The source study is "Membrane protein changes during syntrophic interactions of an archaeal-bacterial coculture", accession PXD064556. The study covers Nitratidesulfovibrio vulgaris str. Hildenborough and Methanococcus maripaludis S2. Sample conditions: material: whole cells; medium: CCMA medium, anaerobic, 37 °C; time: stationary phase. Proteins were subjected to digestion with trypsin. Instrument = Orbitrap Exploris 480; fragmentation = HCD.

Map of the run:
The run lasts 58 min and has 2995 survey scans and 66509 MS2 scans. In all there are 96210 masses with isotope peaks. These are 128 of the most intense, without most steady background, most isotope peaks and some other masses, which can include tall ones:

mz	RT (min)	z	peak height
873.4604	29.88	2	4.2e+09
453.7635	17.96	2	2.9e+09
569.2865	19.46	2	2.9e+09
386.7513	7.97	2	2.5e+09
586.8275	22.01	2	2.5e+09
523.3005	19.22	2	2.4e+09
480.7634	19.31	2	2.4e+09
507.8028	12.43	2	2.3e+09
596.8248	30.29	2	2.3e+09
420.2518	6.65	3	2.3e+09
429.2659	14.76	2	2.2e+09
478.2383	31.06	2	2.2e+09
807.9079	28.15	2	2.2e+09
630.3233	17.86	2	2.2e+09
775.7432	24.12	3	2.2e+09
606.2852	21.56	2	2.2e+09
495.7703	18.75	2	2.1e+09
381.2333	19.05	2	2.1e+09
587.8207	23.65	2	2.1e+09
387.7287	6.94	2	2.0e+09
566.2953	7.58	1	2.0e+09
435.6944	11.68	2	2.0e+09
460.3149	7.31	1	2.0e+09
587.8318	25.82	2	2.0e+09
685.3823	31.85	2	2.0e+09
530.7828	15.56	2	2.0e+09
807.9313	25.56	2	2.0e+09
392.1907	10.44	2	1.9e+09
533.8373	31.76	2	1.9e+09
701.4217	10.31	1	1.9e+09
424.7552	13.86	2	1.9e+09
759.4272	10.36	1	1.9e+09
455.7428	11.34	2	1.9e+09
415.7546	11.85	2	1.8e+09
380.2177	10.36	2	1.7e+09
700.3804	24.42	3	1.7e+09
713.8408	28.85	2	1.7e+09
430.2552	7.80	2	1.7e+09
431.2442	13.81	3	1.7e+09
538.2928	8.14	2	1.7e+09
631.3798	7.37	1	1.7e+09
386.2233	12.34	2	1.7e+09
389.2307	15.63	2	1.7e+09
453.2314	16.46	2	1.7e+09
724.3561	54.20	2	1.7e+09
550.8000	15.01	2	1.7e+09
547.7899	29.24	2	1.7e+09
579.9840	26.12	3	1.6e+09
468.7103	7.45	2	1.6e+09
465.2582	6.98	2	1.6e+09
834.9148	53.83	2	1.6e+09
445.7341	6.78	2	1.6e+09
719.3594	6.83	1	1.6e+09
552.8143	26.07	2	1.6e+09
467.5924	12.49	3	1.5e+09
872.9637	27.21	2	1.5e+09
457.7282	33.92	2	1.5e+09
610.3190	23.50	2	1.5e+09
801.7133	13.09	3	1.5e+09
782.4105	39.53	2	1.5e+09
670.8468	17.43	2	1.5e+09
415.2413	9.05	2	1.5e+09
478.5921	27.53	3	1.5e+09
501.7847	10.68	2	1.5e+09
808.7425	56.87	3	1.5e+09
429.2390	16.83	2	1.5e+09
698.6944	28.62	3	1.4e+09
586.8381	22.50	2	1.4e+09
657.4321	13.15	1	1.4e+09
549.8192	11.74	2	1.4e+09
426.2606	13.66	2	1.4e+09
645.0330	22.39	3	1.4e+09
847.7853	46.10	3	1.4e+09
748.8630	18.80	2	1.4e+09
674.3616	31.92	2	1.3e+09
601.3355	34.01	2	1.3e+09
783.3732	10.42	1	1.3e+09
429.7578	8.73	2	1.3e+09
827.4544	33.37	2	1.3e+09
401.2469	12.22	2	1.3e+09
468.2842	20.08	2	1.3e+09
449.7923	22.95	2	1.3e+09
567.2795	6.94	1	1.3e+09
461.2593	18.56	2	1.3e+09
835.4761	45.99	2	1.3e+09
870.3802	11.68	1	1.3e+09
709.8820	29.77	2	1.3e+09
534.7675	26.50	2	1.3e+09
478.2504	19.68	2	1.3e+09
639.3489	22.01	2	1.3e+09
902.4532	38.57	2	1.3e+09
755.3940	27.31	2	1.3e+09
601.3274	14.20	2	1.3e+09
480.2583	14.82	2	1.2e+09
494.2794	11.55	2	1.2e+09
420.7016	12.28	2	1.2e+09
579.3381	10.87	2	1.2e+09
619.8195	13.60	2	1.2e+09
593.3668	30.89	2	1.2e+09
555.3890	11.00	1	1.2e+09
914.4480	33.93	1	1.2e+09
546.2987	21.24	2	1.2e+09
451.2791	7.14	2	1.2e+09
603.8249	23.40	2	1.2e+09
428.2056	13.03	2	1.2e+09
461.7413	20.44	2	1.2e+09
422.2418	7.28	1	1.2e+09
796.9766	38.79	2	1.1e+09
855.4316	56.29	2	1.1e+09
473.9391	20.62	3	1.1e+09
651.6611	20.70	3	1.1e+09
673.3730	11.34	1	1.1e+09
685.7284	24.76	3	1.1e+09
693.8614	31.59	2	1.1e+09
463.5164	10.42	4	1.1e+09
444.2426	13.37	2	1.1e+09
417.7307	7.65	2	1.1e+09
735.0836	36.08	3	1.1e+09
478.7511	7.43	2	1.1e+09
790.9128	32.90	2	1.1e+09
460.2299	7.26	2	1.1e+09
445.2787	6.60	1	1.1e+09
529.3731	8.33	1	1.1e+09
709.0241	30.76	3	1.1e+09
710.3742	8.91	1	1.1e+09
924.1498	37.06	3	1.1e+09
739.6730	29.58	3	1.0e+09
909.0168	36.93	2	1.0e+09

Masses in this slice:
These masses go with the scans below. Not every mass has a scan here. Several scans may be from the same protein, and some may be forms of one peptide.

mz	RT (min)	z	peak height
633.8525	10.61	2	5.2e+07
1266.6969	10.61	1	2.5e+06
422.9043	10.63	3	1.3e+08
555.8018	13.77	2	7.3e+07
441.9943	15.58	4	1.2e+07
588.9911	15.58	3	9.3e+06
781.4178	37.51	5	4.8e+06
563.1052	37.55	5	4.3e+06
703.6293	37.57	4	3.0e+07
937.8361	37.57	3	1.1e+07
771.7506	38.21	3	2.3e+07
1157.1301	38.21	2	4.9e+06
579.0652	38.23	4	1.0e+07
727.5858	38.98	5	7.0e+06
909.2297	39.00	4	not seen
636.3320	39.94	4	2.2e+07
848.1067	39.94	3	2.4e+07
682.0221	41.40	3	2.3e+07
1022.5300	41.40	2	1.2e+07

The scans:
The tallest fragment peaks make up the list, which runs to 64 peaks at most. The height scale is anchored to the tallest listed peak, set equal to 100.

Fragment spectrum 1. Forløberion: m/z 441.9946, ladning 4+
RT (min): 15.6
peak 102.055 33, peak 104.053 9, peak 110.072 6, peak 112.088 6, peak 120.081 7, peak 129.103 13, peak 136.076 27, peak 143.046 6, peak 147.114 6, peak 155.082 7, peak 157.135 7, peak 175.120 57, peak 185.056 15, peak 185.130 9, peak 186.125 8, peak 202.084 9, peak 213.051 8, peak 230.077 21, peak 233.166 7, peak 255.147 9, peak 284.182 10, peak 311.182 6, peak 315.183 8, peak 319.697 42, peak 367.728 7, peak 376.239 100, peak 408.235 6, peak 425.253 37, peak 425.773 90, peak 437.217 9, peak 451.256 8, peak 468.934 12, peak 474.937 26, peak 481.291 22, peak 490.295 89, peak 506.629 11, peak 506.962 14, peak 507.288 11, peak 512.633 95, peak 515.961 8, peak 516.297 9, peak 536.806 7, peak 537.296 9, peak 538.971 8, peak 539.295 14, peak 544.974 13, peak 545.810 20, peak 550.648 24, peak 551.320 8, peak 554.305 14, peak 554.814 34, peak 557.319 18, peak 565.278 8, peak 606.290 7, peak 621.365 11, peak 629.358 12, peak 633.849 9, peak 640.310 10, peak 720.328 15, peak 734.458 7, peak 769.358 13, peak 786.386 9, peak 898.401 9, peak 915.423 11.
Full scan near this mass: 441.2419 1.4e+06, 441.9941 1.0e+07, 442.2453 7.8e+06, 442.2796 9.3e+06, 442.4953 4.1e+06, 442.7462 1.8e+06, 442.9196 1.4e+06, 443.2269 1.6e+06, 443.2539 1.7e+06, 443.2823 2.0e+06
Fragment matches: 102.055 imm. E | 110.072 imm. H | 112.088 imm. R-NH3 | 157.135 int(LA-CO) | 175.120 y1 | 185.130 int(LA) | 202.084 a2 | 213.051 b2-NH3 | 230.077 b2 | 284.182 y4++ | 311.182 y5-NH3++ | 319.697 y5++ | 367.728 y6-NH3++ | 376.239 y6++ | 425.773 y7++ | 451.256 y3-NH3 | 474.937 y12+++ | 481.291 y8-H2O++ | 490.295 y8++ | 512.633 y13+++ | 545.810 y9-H2O++ | 550.648 y14+++ | 554.814 y9++ | 621.365 y5-NH3 | 633.849 y11++ | 640.310 b6-NH3 | 769.358 b7-NH3 | 786.386 b7 | 898.401 b8-NH3 | 915.423 b8
Putative IDs:
- DNLRGTEEVLAVHRR: 99%
Protein: Phosphoenolpyruvate synthase (DVU_1833, Q72B07, Nitratidesulfovibrio vulgaris)

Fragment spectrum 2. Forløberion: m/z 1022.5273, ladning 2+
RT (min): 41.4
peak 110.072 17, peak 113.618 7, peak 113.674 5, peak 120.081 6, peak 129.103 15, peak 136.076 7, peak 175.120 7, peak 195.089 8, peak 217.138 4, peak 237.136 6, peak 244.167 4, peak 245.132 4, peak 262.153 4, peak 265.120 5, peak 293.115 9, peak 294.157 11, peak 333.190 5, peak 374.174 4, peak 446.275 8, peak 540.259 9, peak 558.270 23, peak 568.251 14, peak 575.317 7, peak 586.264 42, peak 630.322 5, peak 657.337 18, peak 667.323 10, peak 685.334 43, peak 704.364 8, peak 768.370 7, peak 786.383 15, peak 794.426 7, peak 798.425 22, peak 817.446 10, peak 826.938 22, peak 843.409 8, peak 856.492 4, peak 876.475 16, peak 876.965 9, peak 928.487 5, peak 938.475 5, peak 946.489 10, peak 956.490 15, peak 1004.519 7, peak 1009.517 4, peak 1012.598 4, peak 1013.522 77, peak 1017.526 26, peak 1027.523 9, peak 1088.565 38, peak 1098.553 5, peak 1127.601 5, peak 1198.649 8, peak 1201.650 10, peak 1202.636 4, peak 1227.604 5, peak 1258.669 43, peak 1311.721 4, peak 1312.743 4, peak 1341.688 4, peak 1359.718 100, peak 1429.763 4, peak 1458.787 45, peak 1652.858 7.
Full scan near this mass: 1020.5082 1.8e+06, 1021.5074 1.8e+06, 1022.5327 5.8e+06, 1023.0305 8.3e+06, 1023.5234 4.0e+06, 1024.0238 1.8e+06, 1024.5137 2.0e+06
Fragment matches: 110.072 imm. H | 136.076 imm. Y | 175.120 y1 | 195.089 int(GH) | 237.136 int(HV) | 262.153 y2 | 265.120 a2 | 293.115 b2 | 294.157 int(VGH) | 333.190 y3 | 374.174 b3-H2O | 446.275 y4 | 558.270 a5 | 568.251 b5-H2O | 575.317 y5 | 586.264 b5 | 657.337 a6 | 667.323 b6-H2O | 685.334 b6 | 704.364 y6 | 768.370 b7-H2O | 786.383 b7 | 798.425 y15++ | 817.446 y7 | 826.938 y16++ | 843.409 b8 | 876.475 y17++ | 928.487 a9 | 938.475 b9-H2O | 946.489 y8 | 956.490 b9 | 1009.517 b10-H2O | 1013.522 p-H2O++ | 1017.526 y9 | 1027.523 b10 | 1088.565 y10 | 1098.553 b11 | 1201.650 y11 | 1227.604 b12 | 1258.669 y12 | 1359.718 y13 | 1458.787 y14 | 1652.858 y16
Putative IDs:
- EYVGHVTGLAAEIEELASR: 99%
Protein: Phosphoenolpyruvate synthase (DVU_1833, Q72B07, Nitratidesulfovibrio vulgaris)

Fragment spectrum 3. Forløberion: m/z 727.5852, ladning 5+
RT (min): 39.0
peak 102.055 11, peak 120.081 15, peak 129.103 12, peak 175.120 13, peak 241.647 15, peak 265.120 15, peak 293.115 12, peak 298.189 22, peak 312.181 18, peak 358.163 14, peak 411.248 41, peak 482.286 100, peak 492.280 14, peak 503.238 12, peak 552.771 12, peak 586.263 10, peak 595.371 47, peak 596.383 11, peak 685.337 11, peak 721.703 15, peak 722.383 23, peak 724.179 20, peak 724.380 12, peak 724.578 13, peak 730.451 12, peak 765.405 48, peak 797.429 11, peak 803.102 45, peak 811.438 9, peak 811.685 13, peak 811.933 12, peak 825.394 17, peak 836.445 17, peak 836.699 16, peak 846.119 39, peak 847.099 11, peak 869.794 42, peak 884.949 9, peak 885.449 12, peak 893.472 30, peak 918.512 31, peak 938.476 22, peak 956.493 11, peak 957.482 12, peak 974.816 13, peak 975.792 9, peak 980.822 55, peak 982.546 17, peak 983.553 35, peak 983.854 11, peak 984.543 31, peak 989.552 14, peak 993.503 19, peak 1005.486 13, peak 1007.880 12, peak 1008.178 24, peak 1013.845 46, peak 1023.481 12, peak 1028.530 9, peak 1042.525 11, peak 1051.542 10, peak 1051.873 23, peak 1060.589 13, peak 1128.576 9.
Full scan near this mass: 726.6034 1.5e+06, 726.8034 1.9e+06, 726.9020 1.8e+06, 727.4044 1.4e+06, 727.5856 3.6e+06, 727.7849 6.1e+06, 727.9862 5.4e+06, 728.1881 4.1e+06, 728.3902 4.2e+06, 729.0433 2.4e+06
Against scan 2, this peptide measures about 1589.85 Da heavier. The peaks in common include scan 2's b2, b5, b6, b9 and y1.
Fragment matches: 102.055 a1 | 175.120 y1 | 241.647 y4++ | 265.120 a2 | 293.115 b2 | 298.189 y5++ | 312.181 y2 | 358.163 int(EEV) | 411.248 y3 | 482.286 y4 | 586.263 b5 | 595.371 y5 | 685.337 b6 | 722.383 y19+++ | 724.179 p-NH3^5 | 724.380 p-NH3^5 isotope | 724.578 p-NH3^5 2nd isotope | 765.405 y20+++ | 803.102 y21+++ | 825.394 b8-H2O | 846.119 y22+++ | 869.794 y23+++ | 893.472 y24+++ | 938.476 b9-H2O | 956.493 b9 | 980.822 b27+++ | 983.854 y27+++ | 1013.845 b28+++ | 1051.542 b29+++ | 1051.873 b29+++ isotope
Putative IDs:
- EYVGHVTGLAAEIEELASRDNLRGTEEVLAVHR: 90%
Protein: Phosphoenolpyruvate synthase (DVU_1833, Q72B07, Nitratidesulfovibrio vulgaris)
Probable co-eluting peptide: FAIRDMGMTVAAGMAIQVTAK (3+), giving 730.451 y7 | 918.512 y9 | 989.552 y10 | 1023.481 b9 | 1060.589 y11

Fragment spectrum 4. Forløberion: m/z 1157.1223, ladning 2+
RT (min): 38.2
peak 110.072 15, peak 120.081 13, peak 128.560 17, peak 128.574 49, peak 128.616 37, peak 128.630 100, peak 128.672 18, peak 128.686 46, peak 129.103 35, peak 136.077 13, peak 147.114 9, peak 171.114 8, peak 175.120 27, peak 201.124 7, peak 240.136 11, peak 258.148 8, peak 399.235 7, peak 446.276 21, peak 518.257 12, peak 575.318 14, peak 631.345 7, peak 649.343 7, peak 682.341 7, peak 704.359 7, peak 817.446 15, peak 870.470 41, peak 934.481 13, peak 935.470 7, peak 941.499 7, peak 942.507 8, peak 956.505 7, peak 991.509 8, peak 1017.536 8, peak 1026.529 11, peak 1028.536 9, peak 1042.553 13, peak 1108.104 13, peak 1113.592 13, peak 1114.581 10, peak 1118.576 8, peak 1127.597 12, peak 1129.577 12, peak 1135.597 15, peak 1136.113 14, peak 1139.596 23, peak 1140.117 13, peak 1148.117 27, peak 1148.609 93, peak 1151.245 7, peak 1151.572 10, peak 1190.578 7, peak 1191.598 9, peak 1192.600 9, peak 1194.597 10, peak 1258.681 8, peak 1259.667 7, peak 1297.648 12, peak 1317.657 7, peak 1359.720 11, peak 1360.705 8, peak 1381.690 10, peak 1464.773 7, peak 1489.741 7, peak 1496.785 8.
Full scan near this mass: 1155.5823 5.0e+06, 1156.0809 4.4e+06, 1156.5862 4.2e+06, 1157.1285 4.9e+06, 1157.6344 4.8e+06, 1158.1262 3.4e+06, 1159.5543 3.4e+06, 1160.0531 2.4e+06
Compared with scan 2, this peptide measures about 269.19 Da heavier. The peaks in common include that scan's y1, y4, y5, y6, y7, y9, y12 and y13. Shifted by that mass: that scan's b12 to 1496.785 (b14 here).
Fragment matches: 110.072 imm. H | 136.077 imm. Y | 175.120 y1 | 240.136 int(VTG-H2O) | 258.148 int(VTG) | 399.235 b3 | 446.276 y4 | 575.318 y5 | 704.359 y6 | 817.446 y7 | 934.481 b17++ | 1017.536 y9 | 1026.529 b19++ | 1148.117 p-H2O++ | 1148.609 p-NH3++ | 1258.681 y12 | 1359.720 y13 | 1496.785 b14
Putative IDs:
- LREYVGHVTGLAAEIEELASR: 99%
Protein: Phosphoenolpyruvate synthase (DVU_1833, Q72B07, Nitratidesulfovibrio vulgaris)

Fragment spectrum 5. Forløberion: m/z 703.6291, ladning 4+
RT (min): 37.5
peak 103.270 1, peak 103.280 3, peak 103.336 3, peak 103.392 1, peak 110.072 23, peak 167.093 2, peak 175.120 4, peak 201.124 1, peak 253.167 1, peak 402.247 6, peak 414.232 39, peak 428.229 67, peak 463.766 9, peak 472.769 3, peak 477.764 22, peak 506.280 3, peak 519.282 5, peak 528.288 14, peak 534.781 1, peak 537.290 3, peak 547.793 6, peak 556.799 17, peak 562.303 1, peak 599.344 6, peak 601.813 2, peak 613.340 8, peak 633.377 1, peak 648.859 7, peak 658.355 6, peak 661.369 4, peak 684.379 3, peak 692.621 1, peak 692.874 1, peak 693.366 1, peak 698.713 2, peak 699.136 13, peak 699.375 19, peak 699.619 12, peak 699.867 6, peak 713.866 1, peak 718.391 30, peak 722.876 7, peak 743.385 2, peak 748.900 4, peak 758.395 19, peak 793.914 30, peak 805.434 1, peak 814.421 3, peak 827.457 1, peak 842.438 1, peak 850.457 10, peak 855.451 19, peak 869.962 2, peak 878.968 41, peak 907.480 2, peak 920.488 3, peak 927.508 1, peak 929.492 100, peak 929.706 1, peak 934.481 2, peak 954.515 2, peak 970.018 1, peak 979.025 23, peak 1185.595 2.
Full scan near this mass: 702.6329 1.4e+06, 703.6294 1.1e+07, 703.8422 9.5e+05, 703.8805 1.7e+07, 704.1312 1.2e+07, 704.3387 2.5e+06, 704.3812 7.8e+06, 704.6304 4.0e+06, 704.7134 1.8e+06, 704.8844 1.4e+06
Fragment matches: 110.072 imm. H | 175.120 y1 | 201.124 int(VT) | 253.167 b2-NH3 | 402.247 y3 | 428.229 b7++ | 463.766 y8-H2O++ | 472.769 y8++ | 477.764 b8++ | 519.282 b9-H2O++ | 528.288 b9++ | 537.290 y9++ | 547.793 b10-H2O++ | 556.799 b10++ | 562.303 b4 | 601.813 y10++ | 613.340 b11++ | 633.377 a5 | 648.859 b12++ | 658.355 y11++ | 661.369 b5 | 684.379 b13++ | 699.375 p-NH3++++ | 699.619 p-NH3++++ isotope | 699.867 p-NH3++++ 2nd isotope | 713.866 y12-H2O++ | 718.391 b6 | 722.876 y12++ | 743.385 y6-NH3 | 748.900 b14++ | 758.395 y13++ | 793.914 y14++ | 814.421 y7-NH3 | 827.457 a7 | 850.457 y15++ | 855.451 b7 | 869.962 b16++ | 878.968 y16++ | 920.488 y17-H2O++ | 927.508 y8-NH3 | 929.492 y17++ | 934.481 b17++ | 954.515 b8 | 970.018 y18-H2O++ | 979.025 y18++ | 1185.595 y10-NH3
Putative IDs:
- LREYVGHVTGLAAEIEELASRDNLR: 99%
Protein: Phosphoenolpyruvate synthase (DVU_1833, Q72B07, Nitratidesulfovibrio vulgaris)

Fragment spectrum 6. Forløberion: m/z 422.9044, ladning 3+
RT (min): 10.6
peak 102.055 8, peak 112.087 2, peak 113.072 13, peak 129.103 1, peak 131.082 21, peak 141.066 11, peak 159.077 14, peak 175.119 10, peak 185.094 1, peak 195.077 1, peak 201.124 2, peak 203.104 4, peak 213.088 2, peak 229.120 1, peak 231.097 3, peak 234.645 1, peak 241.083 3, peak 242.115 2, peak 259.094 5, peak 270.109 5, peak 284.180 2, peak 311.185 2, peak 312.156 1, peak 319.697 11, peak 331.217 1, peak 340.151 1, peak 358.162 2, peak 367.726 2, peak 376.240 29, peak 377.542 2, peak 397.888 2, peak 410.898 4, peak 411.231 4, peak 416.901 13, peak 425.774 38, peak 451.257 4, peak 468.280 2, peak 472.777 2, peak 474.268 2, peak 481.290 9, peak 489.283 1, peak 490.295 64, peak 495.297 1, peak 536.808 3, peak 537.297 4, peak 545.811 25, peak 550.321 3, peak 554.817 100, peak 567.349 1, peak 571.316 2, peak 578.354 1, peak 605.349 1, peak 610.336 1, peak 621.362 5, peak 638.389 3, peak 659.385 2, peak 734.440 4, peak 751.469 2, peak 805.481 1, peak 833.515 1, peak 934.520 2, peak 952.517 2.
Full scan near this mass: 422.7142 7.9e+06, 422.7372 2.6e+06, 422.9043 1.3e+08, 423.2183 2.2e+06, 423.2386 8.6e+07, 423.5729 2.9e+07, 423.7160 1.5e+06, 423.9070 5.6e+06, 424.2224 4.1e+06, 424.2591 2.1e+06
Compared with scan 1, this peptide measures about 498.26 Da lighter. Recurring here: that scan's y1, y4++, y5++, y6++, y7++, y8++ and y9++.
Fragment matches: 102.055 imm. E | 112.087 imm. R-NH3 | 131.082 a2 | 141.066 b2-H2O | 159.077 b2 | 175.119 y1 | 201.124 int(EV-CO) | 203.104 int(TE-CO) | 213.088 int(TE-H2O) | 229.120 int(EV) | 231.097 int(TE) | 234.645 y3++ | 241.083 int(EE-H2O) | 259.094 int(EE) | 270.109 b3-H2O | 284.180 y4++ | 311.185 y5-NH3++ | 319.697 y5++ | 331.217 y2 | 340.151 int(EEV-H2O) | 358.162 int(EEV) | 367.726 y6-NH3++ | 376.240 y6++ | 416.901 p-H2O+++ | 425.774 y7++ | 451.257 y3-NH3 | 468.280 y3 | 481.290 y8-H2O++ | 490.295 y8++ | 545.811 y9-H2O++ | 550.321 y4-NH3 | 554.817 y9++ | 567.349 y4 | 605.349 y10++ | 621.362 y5-NH3 | 638.389 y5 | 734.440 y6-NH3 | 751.469 y6 | 833.515 y7-NH3
Putative IDs:
- GTEEVLAVHRR: 99%
Protein: Phosphoenolpyruvate synthase (DVU_1833, Q72B07, Nitratidesulfovibrio vulgaris)

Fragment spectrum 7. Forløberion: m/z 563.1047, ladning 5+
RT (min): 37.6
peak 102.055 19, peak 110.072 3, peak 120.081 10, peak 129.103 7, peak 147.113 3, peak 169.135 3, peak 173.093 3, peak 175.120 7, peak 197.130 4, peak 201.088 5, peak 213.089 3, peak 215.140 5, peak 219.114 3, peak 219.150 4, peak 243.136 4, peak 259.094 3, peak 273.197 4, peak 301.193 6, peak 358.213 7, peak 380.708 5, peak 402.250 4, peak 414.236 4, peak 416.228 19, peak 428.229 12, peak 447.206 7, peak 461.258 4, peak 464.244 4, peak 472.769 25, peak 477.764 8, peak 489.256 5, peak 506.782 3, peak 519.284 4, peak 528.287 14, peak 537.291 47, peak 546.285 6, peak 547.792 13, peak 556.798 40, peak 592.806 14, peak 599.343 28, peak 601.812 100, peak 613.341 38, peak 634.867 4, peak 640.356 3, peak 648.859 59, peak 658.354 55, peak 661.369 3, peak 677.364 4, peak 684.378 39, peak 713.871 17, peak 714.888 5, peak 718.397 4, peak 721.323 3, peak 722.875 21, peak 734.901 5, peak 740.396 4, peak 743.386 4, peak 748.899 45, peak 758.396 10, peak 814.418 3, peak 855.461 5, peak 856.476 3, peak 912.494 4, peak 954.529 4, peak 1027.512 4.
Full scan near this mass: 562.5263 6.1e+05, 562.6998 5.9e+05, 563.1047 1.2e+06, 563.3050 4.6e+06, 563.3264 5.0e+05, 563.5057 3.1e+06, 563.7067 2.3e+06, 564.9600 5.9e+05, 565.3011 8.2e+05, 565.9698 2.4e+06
Same neutral mass as scan 5, in a different charge state and at about the same time. Shared peaks include scan 5's y1, y3, y8++, y9++, y10++, y11++, y12++ and y13++.
Fragment matches: 102.055 imm. E | 110.072 imm. H | 173.093 int(AE-CO) | 175.120 y1 | 201.088 int(AE) | 215.140 int(EI-CO) | 243.136 int(EI) | 259.094 int(EE) | 380.708 y6++ | 402.250 y3 | 416.228 y7++ | 428.229 b7++ | 472.769 y8++ | 477.764 b8++ | 519.284 b9-H2O++ | 528.287 b9++ | 537.291 y9++ | 547.792 b10-H2O++ | 556.798 b10++ | 592.806 y10-H2O++ | 601.812 y10++ | 613.341 b11++ | 648.859 b12++ | 658.354 y11++ | 661.369 b5 | 684.378 b13++ | 713.871 y12-H2O++ | 718.397 b6 | 722.875 y12++ | 743.386 y6-NH3 | 748.899 b14++ | 758.396 y13++ | 814.418 y7-NH3
Putative IDs:
- LREYVGHVTGLAAEIEELASRDNLR: 99%
Protein: Phosphoenolpyruvate synthase (DVU_1833, Q72B07, Nitratidesulfovibrio vulgaris)

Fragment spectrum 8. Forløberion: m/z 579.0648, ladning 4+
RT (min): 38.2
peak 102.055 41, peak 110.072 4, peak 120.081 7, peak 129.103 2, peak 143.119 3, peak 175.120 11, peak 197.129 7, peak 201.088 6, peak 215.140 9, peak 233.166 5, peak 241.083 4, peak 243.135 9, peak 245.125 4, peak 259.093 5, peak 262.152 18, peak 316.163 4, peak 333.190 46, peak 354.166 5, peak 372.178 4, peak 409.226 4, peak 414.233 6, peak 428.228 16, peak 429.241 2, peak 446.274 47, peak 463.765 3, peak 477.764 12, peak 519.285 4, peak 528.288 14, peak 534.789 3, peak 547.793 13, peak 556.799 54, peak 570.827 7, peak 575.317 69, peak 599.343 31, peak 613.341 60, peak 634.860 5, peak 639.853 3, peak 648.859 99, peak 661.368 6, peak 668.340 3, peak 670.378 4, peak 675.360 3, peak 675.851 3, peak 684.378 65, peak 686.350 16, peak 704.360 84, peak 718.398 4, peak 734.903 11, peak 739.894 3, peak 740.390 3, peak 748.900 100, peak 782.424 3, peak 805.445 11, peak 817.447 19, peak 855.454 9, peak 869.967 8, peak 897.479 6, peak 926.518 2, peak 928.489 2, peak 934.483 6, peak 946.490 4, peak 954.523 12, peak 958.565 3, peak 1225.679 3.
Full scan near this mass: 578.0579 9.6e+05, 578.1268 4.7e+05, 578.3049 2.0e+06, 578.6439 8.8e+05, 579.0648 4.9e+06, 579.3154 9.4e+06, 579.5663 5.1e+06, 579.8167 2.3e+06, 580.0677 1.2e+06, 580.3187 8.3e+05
Same neutral mass as scan 4, at another charge and at about the same time. Shared peaks include scan 4's b17++, y1, y4, y5, y6 and y7.
Fragment matches: 102.055 imm. E | 110.072 imm. H | 175.120 y1 | 201.088 int(AE) | 215.140 int(EI-CO) | 241.083 int(EE-H2O) | 243.135 int(EI) | 245.125 y2-NH3 | 259.093 int(EE) | 262.152 y2 | 316.163 y3-NH3 | 333.190 y3 | 354.166 int(EIE-H2O) | 372.178 int(EIE) | 409.226 y7++ | 428.228 b7++ | 446.274 y4 | 477.764 b8++ | 519.285 b9-H2O++ | 528.288 b9++ | 547.793 b10-H2O++ | 556.799 b10++ | 575.317 y5 | 613.341 b11++ | 639.853 b12-H2O++ | 648.859 b12++ | 661.368 b5 | 684.378 b13++ | 686.350 y6-H2O | 704.360 y6 | 718.398 b6 | 739.894 b14-H2O++ | 740.390 b14-NH3++ | 748.900 b14++ | 805.445 b15++ | 817.447 y7 | 855.454 b7 | 869.967 b16++ | 934.483 b17++ | 946.490 y8 | 954.523 b8 | 1225.679 b11
Putative IDs:
- LREYVGHVTGLAAEIEELASR: 98%
Protein: Phosphoenolpyruvate synthase (DVU_1833, Q72B07, Nitratidesulfovibrio vulgaris)

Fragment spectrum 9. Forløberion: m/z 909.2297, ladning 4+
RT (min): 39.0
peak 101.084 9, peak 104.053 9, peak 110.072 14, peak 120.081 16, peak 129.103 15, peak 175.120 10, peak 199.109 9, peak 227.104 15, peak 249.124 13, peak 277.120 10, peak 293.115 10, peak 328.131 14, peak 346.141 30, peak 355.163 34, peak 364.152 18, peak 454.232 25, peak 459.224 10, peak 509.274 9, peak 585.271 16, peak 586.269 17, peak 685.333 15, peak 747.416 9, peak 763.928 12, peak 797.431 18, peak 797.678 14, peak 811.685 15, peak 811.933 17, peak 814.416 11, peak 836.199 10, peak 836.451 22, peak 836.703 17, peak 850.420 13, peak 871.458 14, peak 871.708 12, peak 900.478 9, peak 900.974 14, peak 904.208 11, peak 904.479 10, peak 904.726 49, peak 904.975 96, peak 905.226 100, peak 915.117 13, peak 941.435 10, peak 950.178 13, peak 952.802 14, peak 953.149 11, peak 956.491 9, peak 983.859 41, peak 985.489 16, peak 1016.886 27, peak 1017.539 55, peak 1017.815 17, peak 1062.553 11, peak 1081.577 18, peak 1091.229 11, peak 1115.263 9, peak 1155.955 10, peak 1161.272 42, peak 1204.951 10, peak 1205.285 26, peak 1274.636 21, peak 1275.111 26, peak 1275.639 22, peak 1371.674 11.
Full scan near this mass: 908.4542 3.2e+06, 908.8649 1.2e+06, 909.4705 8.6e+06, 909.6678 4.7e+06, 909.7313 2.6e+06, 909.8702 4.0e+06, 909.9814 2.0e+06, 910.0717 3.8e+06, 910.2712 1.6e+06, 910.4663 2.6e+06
The same neutral mass as scan 3, at another charge and at about the same time. Recurring here: that scan's b2, b5, b6, b9, y1 and y27+++.
Fragment matches: 110.072 imm. H | 175.120 y1 | 293.115 b2 | 586.269 b5 | 685.333 b6 | 747.416 y13++ | 836.199 y31++++ | 836.451 y31++++ isotope | 836.703 y31++++ 2nd isotope | 904.726 p-H2O++++ | 904.975 p-NH3++++ | 905.226 p-NH3++++ isotope | 950.178 y26+++ | 956.491 b9 | 983.859 y27+++ | 1016.886 y28+++ | 1081.577 y30+++
Putative IDs:
- EYVGHVTGLAAEIEELASRDNLRGTEEVLAVHR: 90%
Protein: Phosphoenolpyruvate synthase (DVU_1833, Q72B07, Nitratidesulfovibrio vulgaris)

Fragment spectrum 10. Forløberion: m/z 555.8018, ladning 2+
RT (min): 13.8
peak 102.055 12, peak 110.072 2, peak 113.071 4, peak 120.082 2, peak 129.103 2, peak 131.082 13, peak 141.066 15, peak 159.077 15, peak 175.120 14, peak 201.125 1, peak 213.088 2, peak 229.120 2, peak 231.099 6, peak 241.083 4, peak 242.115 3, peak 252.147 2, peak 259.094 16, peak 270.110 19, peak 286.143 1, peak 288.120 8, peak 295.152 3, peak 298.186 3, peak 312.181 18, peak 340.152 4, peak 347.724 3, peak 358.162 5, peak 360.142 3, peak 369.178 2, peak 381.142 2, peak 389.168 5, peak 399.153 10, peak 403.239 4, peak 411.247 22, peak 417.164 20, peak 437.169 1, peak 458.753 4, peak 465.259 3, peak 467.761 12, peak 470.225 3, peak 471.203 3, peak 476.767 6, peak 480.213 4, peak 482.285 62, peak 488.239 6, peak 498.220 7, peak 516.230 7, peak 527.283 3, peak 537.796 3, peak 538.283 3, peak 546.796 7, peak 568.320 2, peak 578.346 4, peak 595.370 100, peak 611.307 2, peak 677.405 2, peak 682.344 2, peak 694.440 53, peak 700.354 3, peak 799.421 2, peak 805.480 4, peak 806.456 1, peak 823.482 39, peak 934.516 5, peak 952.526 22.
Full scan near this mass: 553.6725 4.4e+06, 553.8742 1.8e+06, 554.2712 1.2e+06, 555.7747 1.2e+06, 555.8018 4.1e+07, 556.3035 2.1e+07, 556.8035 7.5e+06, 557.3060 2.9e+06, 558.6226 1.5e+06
Relative to scan 6, the neutral mass is about 156.10 Da lighter. Shared peaks include scan 6's b2 and y1. Shifted by that mass, divided by the ion's charge: scan 6's y3 to 312.181 (y2 here), y4 to 411.247 (y3 here), y5 to 482.285 (y4 here), y6 to 595.370 (y5 here), y6++ to 298.186 (y5++ here).
Fragment matches: 102.055 imm. E | 110.072 imm. H | 131.082 a2 | 141.066 b2-H2O | 159.077 b2 | 175.120 y1 | 201.125 int(EV-CO) | 213.088 int(TE-H2O) | 229.120 int(EV) | 231.099 int(TE) | 241.083 int(EE-H2O) | 259.094 int(EE) | 270.110 b3-H2O | 288.120 b3 | 295.152 y2-NH3 | 298.186 y5++ | 312.181 y2 | 340.152 int(EEV-H2O) | 347.724 y6++ | 358.162 int(EEV) | 360.142 int(TEE) | 389.168 a4 | 399.153 b4-H2O | 403.239 y7-H2O++ | 411.247 y3 | 417.164 b4 | 465.259 y4-NH3 | 467.761 y8-H2O++ | 476.767 y8++ | 482.285 y4 | 488.239 a5 | 498.220 b5-H2O | 516.230 b5 | 546.796 p-H2O++ | 578.346 y5-NH3 | 595.370 y5 | 611.307 b6-H2O | 682.344 b7-H2O | 694.440 y6 | 700.354 b7 | 799.421 b8 | 806.456 y7-NH3 | 823.482 y7 | 934.516 y8-H2O | 952.526 y8
Putative IDs:
- GTEEVLAVHR: 99%
Protein: Phosphoenolpyruvate synthase (DVU_1833, Q72B07, Nitratidesulfovibrio vulgaris)

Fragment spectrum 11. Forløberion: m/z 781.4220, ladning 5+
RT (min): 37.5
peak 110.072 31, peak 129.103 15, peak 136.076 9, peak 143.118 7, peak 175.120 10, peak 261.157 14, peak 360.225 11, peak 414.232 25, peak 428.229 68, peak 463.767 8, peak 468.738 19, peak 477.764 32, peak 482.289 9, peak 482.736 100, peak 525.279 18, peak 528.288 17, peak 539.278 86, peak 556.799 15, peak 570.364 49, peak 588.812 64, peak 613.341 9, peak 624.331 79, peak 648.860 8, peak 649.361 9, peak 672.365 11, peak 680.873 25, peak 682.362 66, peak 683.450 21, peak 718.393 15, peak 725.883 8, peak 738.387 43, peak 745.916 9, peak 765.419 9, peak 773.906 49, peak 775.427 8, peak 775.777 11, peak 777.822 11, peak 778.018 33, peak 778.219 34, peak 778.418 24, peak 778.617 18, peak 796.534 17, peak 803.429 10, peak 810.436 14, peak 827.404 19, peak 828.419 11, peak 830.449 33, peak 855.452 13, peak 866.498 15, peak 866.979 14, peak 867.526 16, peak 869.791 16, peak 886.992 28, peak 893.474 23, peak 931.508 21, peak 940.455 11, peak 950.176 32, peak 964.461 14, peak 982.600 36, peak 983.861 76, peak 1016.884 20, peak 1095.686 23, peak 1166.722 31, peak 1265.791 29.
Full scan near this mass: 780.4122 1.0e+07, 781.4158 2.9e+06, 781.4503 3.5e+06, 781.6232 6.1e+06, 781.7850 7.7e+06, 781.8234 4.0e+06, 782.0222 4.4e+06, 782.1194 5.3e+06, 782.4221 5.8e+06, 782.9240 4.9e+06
Against scan 9, the neutral mass is about 269.18 Da heavier. Shared peaks include scan 9's y1, y26+++, y27+++ and y28+++. Moved by the same mass: scan 9's b5 to 855.452 (b7 here).
Fragment matches: 110.072 imm. H | 136.076 imm. Y | 175.120 y1 | 428.229 b7++ | 477.764 b8++ | 482.289 y4 | 528.288 b9++ | 556.799 b10++ | 613.341 b11++ | 648.860 b12++ | 649.361 b12++ isotope | 718.393 b6 | 777.822 p-H2O^5 | 778.018 p-NH3^5 | 778.219 p-NH3^5 isotope | 778.418 p-NH3^5 2nd isotope | 778.617 p-NH3^5 3rd isotope | 855.452 b7 | 869.791 y23+++ | 893.474 y24+++ | 950.176 y26+++ | 983.861 y27+++ | 1016.884 y28+++
Putative IDs:
- LREYVGHVTGLAAEIEELASRDNLRGTEEVLAVHR: 90%
Protein: Phosphoenolpyruvate synthase (DVU_1833, Q72B07, Nitratidesulfovibrio vulgaris)

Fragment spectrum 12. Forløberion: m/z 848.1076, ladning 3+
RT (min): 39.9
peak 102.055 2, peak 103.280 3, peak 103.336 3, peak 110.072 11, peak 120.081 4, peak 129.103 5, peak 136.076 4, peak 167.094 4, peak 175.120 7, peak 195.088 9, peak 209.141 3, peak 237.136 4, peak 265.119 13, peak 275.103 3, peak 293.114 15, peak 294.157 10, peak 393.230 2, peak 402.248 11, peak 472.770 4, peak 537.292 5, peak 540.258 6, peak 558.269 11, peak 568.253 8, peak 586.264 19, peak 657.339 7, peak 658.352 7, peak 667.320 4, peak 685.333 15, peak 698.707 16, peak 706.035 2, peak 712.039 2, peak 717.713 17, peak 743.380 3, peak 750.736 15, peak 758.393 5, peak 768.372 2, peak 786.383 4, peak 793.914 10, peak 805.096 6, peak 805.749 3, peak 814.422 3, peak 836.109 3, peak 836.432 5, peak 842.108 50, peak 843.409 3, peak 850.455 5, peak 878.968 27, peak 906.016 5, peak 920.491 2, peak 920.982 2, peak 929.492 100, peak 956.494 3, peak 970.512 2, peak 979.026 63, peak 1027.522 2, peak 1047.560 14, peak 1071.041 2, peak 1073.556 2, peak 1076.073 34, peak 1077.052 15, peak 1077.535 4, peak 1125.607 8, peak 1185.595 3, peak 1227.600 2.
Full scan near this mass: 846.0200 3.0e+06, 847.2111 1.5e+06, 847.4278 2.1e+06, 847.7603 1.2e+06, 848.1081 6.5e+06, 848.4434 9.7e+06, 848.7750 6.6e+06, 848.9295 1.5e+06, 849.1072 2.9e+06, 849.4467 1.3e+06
Compared with scan 7, this peptide measures about 269.19 Da lighter. Shared peaks include that scan's y1, y3, y8++, y9++, y11++ and y13++.
Fragment matches: 102.055 a1 | 110.072 imm. H | 136.076 imm. Y | 167.094 int(GH-CO) | 175.120 y1 | 195.088 int(GH) | 209.141 int(HV-CO) | 237.136 int(HV) | 265.119 a2 | 275.103 b2-H2O | 293.114 b2 | 294.157 int(VGH) | 402.248 y3 | 472.770 y8++ | 537.292 y9++ | 558.269 a5 | 568.253 b5-H2O | 586.264 b5 | 657.339 a6 | 658.352 y11++ | 667.320 b6-H2O | 685.333 b6 | 717.713 y20+++ | 743.380 y6-NH3 | 750.736 y21+++ | 758.393 y13++ | 768.372 b7-H2O | 786.383 b7 | 793.914 y14++ | 805.096 y22+++ | 814.422 y7-NH3 | 842.108 p-H2O+++ | 843.409 b8 | 850.455 y15++ | 878.968 y16++ | 920.491 y17-H2O++ | 920.982 y17-NH3++ | 929.492 y17++ | 956.494 b9 | 970.512 y18-NH3++ | 979.026 y18++ | 1027.522 b10 | 1047.560 y19++ | 1071.041 b20++ | 1076.073 y20++ | 1125.607 y21++ | 1185.595 y10-NH3 | 1227.600 b12
Putative IDs:
- EYVGHVTGLAAEIEELASRDNLR: 99%
Protein: Phosphoenolpyruvate synthase (DVU_1833, Q72B07, Nitratidesulfovibrio vulgaris)

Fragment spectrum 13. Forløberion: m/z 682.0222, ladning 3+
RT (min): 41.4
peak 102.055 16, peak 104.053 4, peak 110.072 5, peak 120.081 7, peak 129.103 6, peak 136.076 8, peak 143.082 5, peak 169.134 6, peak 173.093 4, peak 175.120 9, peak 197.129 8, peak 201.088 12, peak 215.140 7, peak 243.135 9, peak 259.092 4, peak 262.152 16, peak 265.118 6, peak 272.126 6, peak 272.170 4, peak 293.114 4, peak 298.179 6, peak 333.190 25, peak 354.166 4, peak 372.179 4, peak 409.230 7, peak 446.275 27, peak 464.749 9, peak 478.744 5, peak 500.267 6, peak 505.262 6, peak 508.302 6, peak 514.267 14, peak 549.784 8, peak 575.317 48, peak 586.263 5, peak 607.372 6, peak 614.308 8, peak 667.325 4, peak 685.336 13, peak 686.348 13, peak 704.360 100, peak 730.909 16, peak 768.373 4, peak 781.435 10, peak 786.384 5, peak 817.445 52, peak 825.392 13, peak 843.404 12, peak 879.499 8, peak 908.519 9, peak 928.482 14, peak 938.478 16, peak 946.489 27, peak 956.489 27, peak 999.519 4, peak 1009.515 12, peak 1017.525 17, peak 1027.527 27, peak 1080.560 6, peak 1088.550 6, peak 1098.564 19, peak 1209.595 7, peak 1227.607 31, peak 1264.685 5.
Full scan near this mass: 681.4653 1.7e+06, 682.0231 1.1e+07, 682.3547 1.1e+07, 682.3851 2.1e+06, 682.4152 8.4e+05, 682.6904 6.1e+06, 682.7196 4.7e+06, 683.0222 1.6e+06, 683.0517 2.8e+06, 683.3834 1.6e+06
The same neutral mass as scan 2, in a different charge state and at about the same time. The peaks in common include scan 2's y2, y3, y4, y5, y6, y7, y8 and y9.
Fragment matches: 102.055 a1 | 110.072 imm. H | 136.076 imm. Y | 143.082 int(AA) | 173.093 int(AE-CO) | 175.120 y1 | 201.088 int(AE) | 215.140 int(EI-CO) | 243.135 int(EI) | 259.092 int(EE) | 262.152 y2 | 265.118 a2 | 272.126 int(AAE) | 293.114 b2 | 333.190 y3 | 354.166 int(EIE-H2O) | 372.179 int(EIE) | 409.230 y7++ | 446.275 y4 | 478.744 b9++ | 505.262 b10-H2O++ | 514.267 b10++ | 549.784 b11++ | 575.317 y5 | 586.263 b5 | 614.308 b12++ | 667.325 b6-H2O | 685.336 b6 | 686.348 y6-H2O | 704.360 y6 | 768.373 b7-H2O | 786.384 b7 | 817.445 y7 | 825.392 b8-H2O | 843.404 b8 | 928.482 y8-H2O | 938.478 b9-H2O | 946.489 y8 | 956.489 b9 | 999.519 y9-H2O | 1009.515 b10-H2O | 1017.525 y9 | 1027.527 b10 | 1080.560 b11-H2O | 1098.564 b11 | 1209.595 b12-H2O | 1227.607 b12
Putative IDs:
- EYVGHVTGLAAEIEELASR: 99%
Protein: Phosphoenolpyruvate synthase (DVU_1833, Q72B07, Nitratidesulfovibrio vulgaris)

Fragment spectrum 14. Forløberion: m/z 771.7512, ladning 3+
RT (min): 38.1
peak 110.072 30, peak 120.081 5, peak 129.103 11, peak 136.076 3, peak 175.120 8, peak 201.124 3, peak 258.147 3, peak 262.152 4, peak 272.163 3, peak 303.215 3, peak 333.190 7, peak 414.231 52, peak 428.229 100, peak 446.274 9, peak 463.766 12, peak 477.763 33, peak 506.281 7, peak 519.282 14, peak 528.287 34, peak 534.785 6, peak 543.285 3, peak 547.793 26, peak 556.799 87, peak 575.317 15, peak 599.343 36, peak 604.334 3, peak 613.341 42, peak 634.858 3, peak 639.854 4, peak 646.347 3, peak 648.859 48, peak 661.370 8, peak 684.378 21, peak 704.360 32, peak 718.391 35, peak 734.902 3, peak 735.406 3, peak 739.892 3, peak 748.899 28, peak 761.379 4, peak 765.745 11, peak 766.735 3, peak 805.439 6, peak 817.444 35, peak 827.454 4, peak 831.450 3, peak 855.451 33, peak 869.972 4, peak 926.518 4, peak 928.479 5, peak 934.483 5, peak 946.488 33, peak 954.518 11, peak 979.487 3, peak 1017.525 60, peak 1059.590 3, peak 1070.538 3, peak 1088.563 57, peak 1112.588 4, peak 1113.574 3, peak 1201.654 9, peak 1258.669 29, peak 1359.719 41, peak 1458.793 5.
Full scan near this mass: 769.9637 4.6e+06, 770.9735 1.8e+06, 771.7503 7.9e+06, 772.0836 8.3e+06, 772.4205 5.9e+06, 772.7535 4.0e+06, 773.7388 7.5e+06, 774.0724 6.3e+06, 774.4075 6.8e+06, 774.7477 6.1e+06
Same neutral mass as scan 8, in a different charge state and at about the same time. The peaks in common include that scan's y1, y2, y3, y4, y5, y6, y7 and y8.
Fragment matches: 110.072 imm. H | 136.076 imm. Y | 175.120 y1 | 201.124 int(VT) | 258.147 int(VTG) | 262.152 y2 | 272.163 int(TGL) | 333.190 y3 | 428.229 b7++ | 446.274 y4 | 477.763 b8++ | 519.282 b9-H2O++ | 528.287 b9++ | 547.793 b10-H2O++ | 556.799 b10++ | 575.317 y5 | 604.334 b11-H2O++ | 613.341 b11++ | 639.854 b12-H2O++ | 648.859 b12++ | 661.370 b5 | 684.378 b13++ | 704.360 y6 | 718.391 b6 | 739.892 b14-H2O++ | 748.899 b14++ | 765.745 p-H2O+++ | 805.439 b15++ | 817.444 y7 | 827.454 a7 | 855.451 b7 | 926.518 a8 | 928.479 y8-H2O | 934.483 b17++ | 946.488 y8 | 954.518 b8 | 1017.525 y9 | 1088.563 y10 | 1112.588 b10 | 1201.654 y11 | 1258.669 y12 | 1359.719 y13 | 1458.793 y14
Putative IDs:
- LREYVGHVTGLAAEIEELASR: 99%
Protein: Phosphoenolpyruvate synthase (DVU_1833, Q72B07, Nitratidesulfovibrio vulgaris)

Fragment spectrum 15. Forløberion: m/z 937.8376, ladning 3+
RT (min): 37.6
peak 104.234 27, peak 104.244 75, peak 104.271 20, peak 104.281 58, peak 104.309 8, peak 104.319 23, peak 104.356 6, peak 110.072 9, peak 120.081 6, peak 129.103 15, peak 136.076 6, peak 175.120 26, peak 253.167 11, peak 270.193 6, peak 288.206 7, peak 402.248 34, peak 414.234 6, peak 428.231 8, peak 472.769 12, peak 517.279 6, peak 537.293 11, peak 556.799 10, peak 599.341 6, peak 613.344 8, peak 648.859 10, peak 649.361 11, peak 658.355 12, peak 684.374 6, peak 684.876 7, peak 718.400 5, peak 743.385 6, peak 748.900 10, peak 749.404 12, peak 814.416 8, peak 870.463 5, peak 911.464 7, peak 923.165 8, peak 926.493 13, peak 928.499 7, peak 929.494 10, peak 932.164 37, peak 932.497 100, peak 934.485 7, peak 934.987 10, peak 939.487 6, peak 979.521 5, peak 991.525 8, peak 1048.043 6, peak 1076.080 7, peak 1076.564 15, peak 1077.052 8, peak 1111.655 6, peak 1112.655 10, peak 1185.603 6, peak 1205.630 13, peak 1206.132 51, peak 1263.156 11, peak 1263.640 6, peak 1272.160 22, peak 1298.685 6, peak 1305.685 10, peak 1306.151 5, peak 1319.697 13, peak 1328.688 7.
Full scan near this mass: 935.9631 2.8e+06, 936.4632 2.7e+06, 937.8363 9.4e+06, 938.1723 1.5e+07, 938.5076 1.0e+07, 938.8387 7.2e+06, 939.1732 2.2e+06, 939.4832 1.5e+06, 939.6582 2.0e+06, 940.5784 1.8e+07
The same neutral mass as scan 5, in a different charge state and at about the same time. Shared peaks include scan 5's b14++, b17++, y1, y3, y8++, y9++, y11++ and y17++.
Fragment matches: 110.072 imm. H | 136.076 imm. Y | 175.120 y1 | 253.167 b2-NH3 | 270.193 b2 | 288.206 y2 | 402.248 y3 | 428.231 b7++ | 472.769 y8++ | 517.279 y4 | 537.293 y9++ | 556.799 b10++ | 613.344 b11++ | 648.859 b12++ | 649.361 b12++ isotope | 658.355 y11++ | 684.374 b13++ | 684.876 b13++ isotope | 718.400 b6 | 743.385 y6-NH3 | 748.900 b14++ | 749.404 b14++ isotope | 814.416 y7-NH3 | 870.463 y16-NH3++ | 929.494 y17++ | 932.164 p-NH3+++ | 932.497 p-NH3+++ isotope | 934.485 b17++ | 934.987 b17++ isotope | 1076.080 y20++ | 1185.603 y10-NH3 | 1205.630 b22++ | 1263.156 y23-NH3++ | 1298.685 y11-NH3
Putative IDs:
- LREYVGHVTGLAAEIEELASRDNLR: 99%
Protein: Phosphoenolpyruvate synthase (DVU_1833, Q72B07, Nitratidesulfovibrio vulgaris)

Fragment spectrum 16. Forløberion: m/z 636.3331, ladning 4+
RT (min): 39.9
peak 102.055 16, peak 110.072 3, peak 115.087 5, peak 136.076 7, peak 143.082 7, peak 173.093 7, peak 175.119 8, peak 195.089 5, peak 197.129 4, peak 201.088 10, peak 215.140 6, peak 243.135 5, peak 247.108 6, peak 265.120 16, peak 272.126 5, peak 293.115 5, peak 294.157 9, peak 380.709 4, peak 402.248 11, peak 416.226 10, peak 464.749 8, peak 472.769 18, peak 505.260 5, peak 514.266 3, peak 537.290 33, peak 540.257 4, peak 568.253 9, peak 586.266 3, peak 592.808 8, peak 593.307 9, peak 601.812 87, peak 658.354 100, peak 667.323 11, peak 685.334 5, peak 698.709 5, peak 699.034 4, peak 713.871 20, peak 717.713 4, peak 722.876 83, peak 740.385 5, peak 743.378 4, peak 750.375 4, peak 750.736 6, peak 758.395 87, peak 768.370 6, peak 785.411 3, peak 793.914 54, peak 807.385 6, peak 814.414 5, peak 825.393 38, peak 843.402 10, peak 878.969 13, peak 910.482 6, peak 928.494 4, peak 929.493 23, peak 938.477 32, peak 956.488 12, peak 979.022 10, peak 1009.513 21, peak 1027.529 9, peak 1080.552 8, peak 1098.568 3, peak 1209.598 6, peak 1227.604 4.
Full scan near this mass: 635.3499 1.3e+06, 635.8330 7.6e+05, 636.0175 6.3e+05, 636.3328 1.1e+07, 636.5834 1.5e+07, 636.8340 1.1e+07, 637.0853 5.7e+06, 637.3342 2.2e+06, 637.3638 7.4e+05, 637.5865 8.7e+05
The same neutral mass as scan 12, at another charge and at about the same time. Recurring here: that scan's y11++, y13++, y14++, y16++, y17++, y18++, y20+++ and y21+++.
Fragment matches: 102.055 a1 | 110.072 imm. H | 115.087 int(AA-CO) | 136.076 imm. Y | 143.082 int(AA) | 173.093 int(AE-CO) | 175.119 y1 | 195.089 int(GH) | 201.088 int(AE) | 215.140 int(EI-CO) | 243.135 int(EI) | 265.120 a2 | 272.126 int(AAE) | 293.115 b2 | 294.157 int(VGH) | 380.709 y6++ | 402.248 y3 | 416.226 y7++ | 472.769 y8++ | 505.260 b10-H2O++ | 514.266 b10++ | 537.290 y9++ | 568.253 b5-H2O | 586.266 b5 | 592.808 y10-H2O++ | 593.307 y10-H2O++ isotope | 601.812 y10++ | 658.354 y11++ | 667.323 b6-H2O | 685.334 b6 | 698.709 y19+++ | 713.871 y12-H2O++ | 717.713 y20+++ | 722.876 y12++ | 743.378 y6-NH3 | 750.736 y21+++ | 758.395 y13++ | 768.370 b7-H2O | 793.914 y14++ | 814.414 y7-NH3 | 825.393 b8-H2O | 843.402 b8 | 878.969 y16++ | 928.494 a9 | 929.493 y17++ | 938.477 b9-H2O | 956.488 b9 | 979.022 y18++ | 1009.513 b10-H2O | 1027.529 b10 | 1080.552 b11-H2O | 1098.568 b11 | 1209.598 b12-H2O | 1227.604 b12
Putative IDs:
- EYVGHVTGLAAEIEELASRDNLR: 99%
Protein: Phosphoenolpyruvate synthase (DVU_1833, Q72B07, Nitratidesulfovibrio vulgaris)

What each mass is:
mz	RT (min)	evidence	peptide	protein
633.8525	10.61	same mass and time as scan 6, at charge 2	GTEEVLAVHRR	Phosphoenolpyruvate synthase (Q72B07)
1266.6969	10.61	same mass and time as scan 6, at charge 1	GTEEVLAVHRR	Phosphoenolpyruvate synthase (Q72B07)
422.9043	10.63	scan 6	GTEEVLAVHRR	Phosphoenolpyruvate synthase (Q72B07)
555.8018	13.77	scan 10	GTEEVLAVHR	Phosphoenolpyruvate synthase (Q72B07)
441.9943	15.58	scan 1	DNLRGTEEVLAVHRR	Phosphoenolpyruvate synthase (Q72B07)
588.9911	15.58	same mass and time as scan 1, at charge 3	DNLRGTEEVLAVHRR	Phosphoenolpyruvate synthase (Q72B07)
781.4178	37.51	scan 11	LREYVGHVTGLAAEIEELASRDNLRGTEEVLAVHR	Phosphoenolpyruvate synthase (Q72B07)
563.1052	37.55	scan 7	LREYVGHVTGLAAEIEELASRDNLR	Phosphoenolpyruvate synthase (Q72B07)
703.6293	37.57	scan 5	LREYVGHVTGLAAEIEELASRDNLR	Phosphoenolpyruvate synthase (Q72B07)
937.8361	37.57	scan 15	LREYVGHVTGLAAEIEELASRDNLR	Phosphoenolpyruvate synthase (Q72B07)
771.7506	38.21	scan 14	LREYVGHVTGLAAEIEELASR	Phosphoenolpyruvate synthase (Q72B07)
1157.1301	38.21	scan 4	LREYVGHVTGLAAEIEELASR	Phosphoenolpyruvate synthase (Q72B07)
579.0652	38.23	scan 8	LREYVGHVTGLAAEIEELASR	Phosphoenolpyruvate synthase (Q72B07)
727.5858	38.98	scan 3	EYVGHVTGLAAEIEELASRDNLRGTEEVLAVHR	Phosphoenolpyruvate synthase (Q72B07)
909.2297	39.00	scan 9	EYVGHVTGLAAEIEELASRDNLRGTEEVLAVHR	Phosphoenolpyruvate synthase (Q72B07)
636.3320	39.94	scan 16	EYVGHVTGLAAEIEELASRDNLR	Phosphoenolpyruvate synthase (Q72B07)
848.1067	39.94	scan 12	EYVGHVTGLAAEIEELASRDNLR	Phosphoenolpyruvate synthase (Q72B07)
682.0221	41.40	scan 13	EYVGHVTGLAAEIEELASR	Phosphoenolpyruvate synthase (Q72B07)
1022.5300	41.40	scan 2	EYVGHVTGLAAEIEELASR	Phosphoenolpyruvate synthase (Q72B07)

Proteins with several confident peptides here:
- Scans 1, 2, 3, 4, 5, 6, 7, 8, 9, 10, 11, 12, 13, 14, 15 and 16: 9 peptides of Phosphoenolpyruvate synthase (DVU_1833, Q72B07, Nitratidesulfovibrio vulgaris). These scans cover residues 677-712 of its 1191 residues.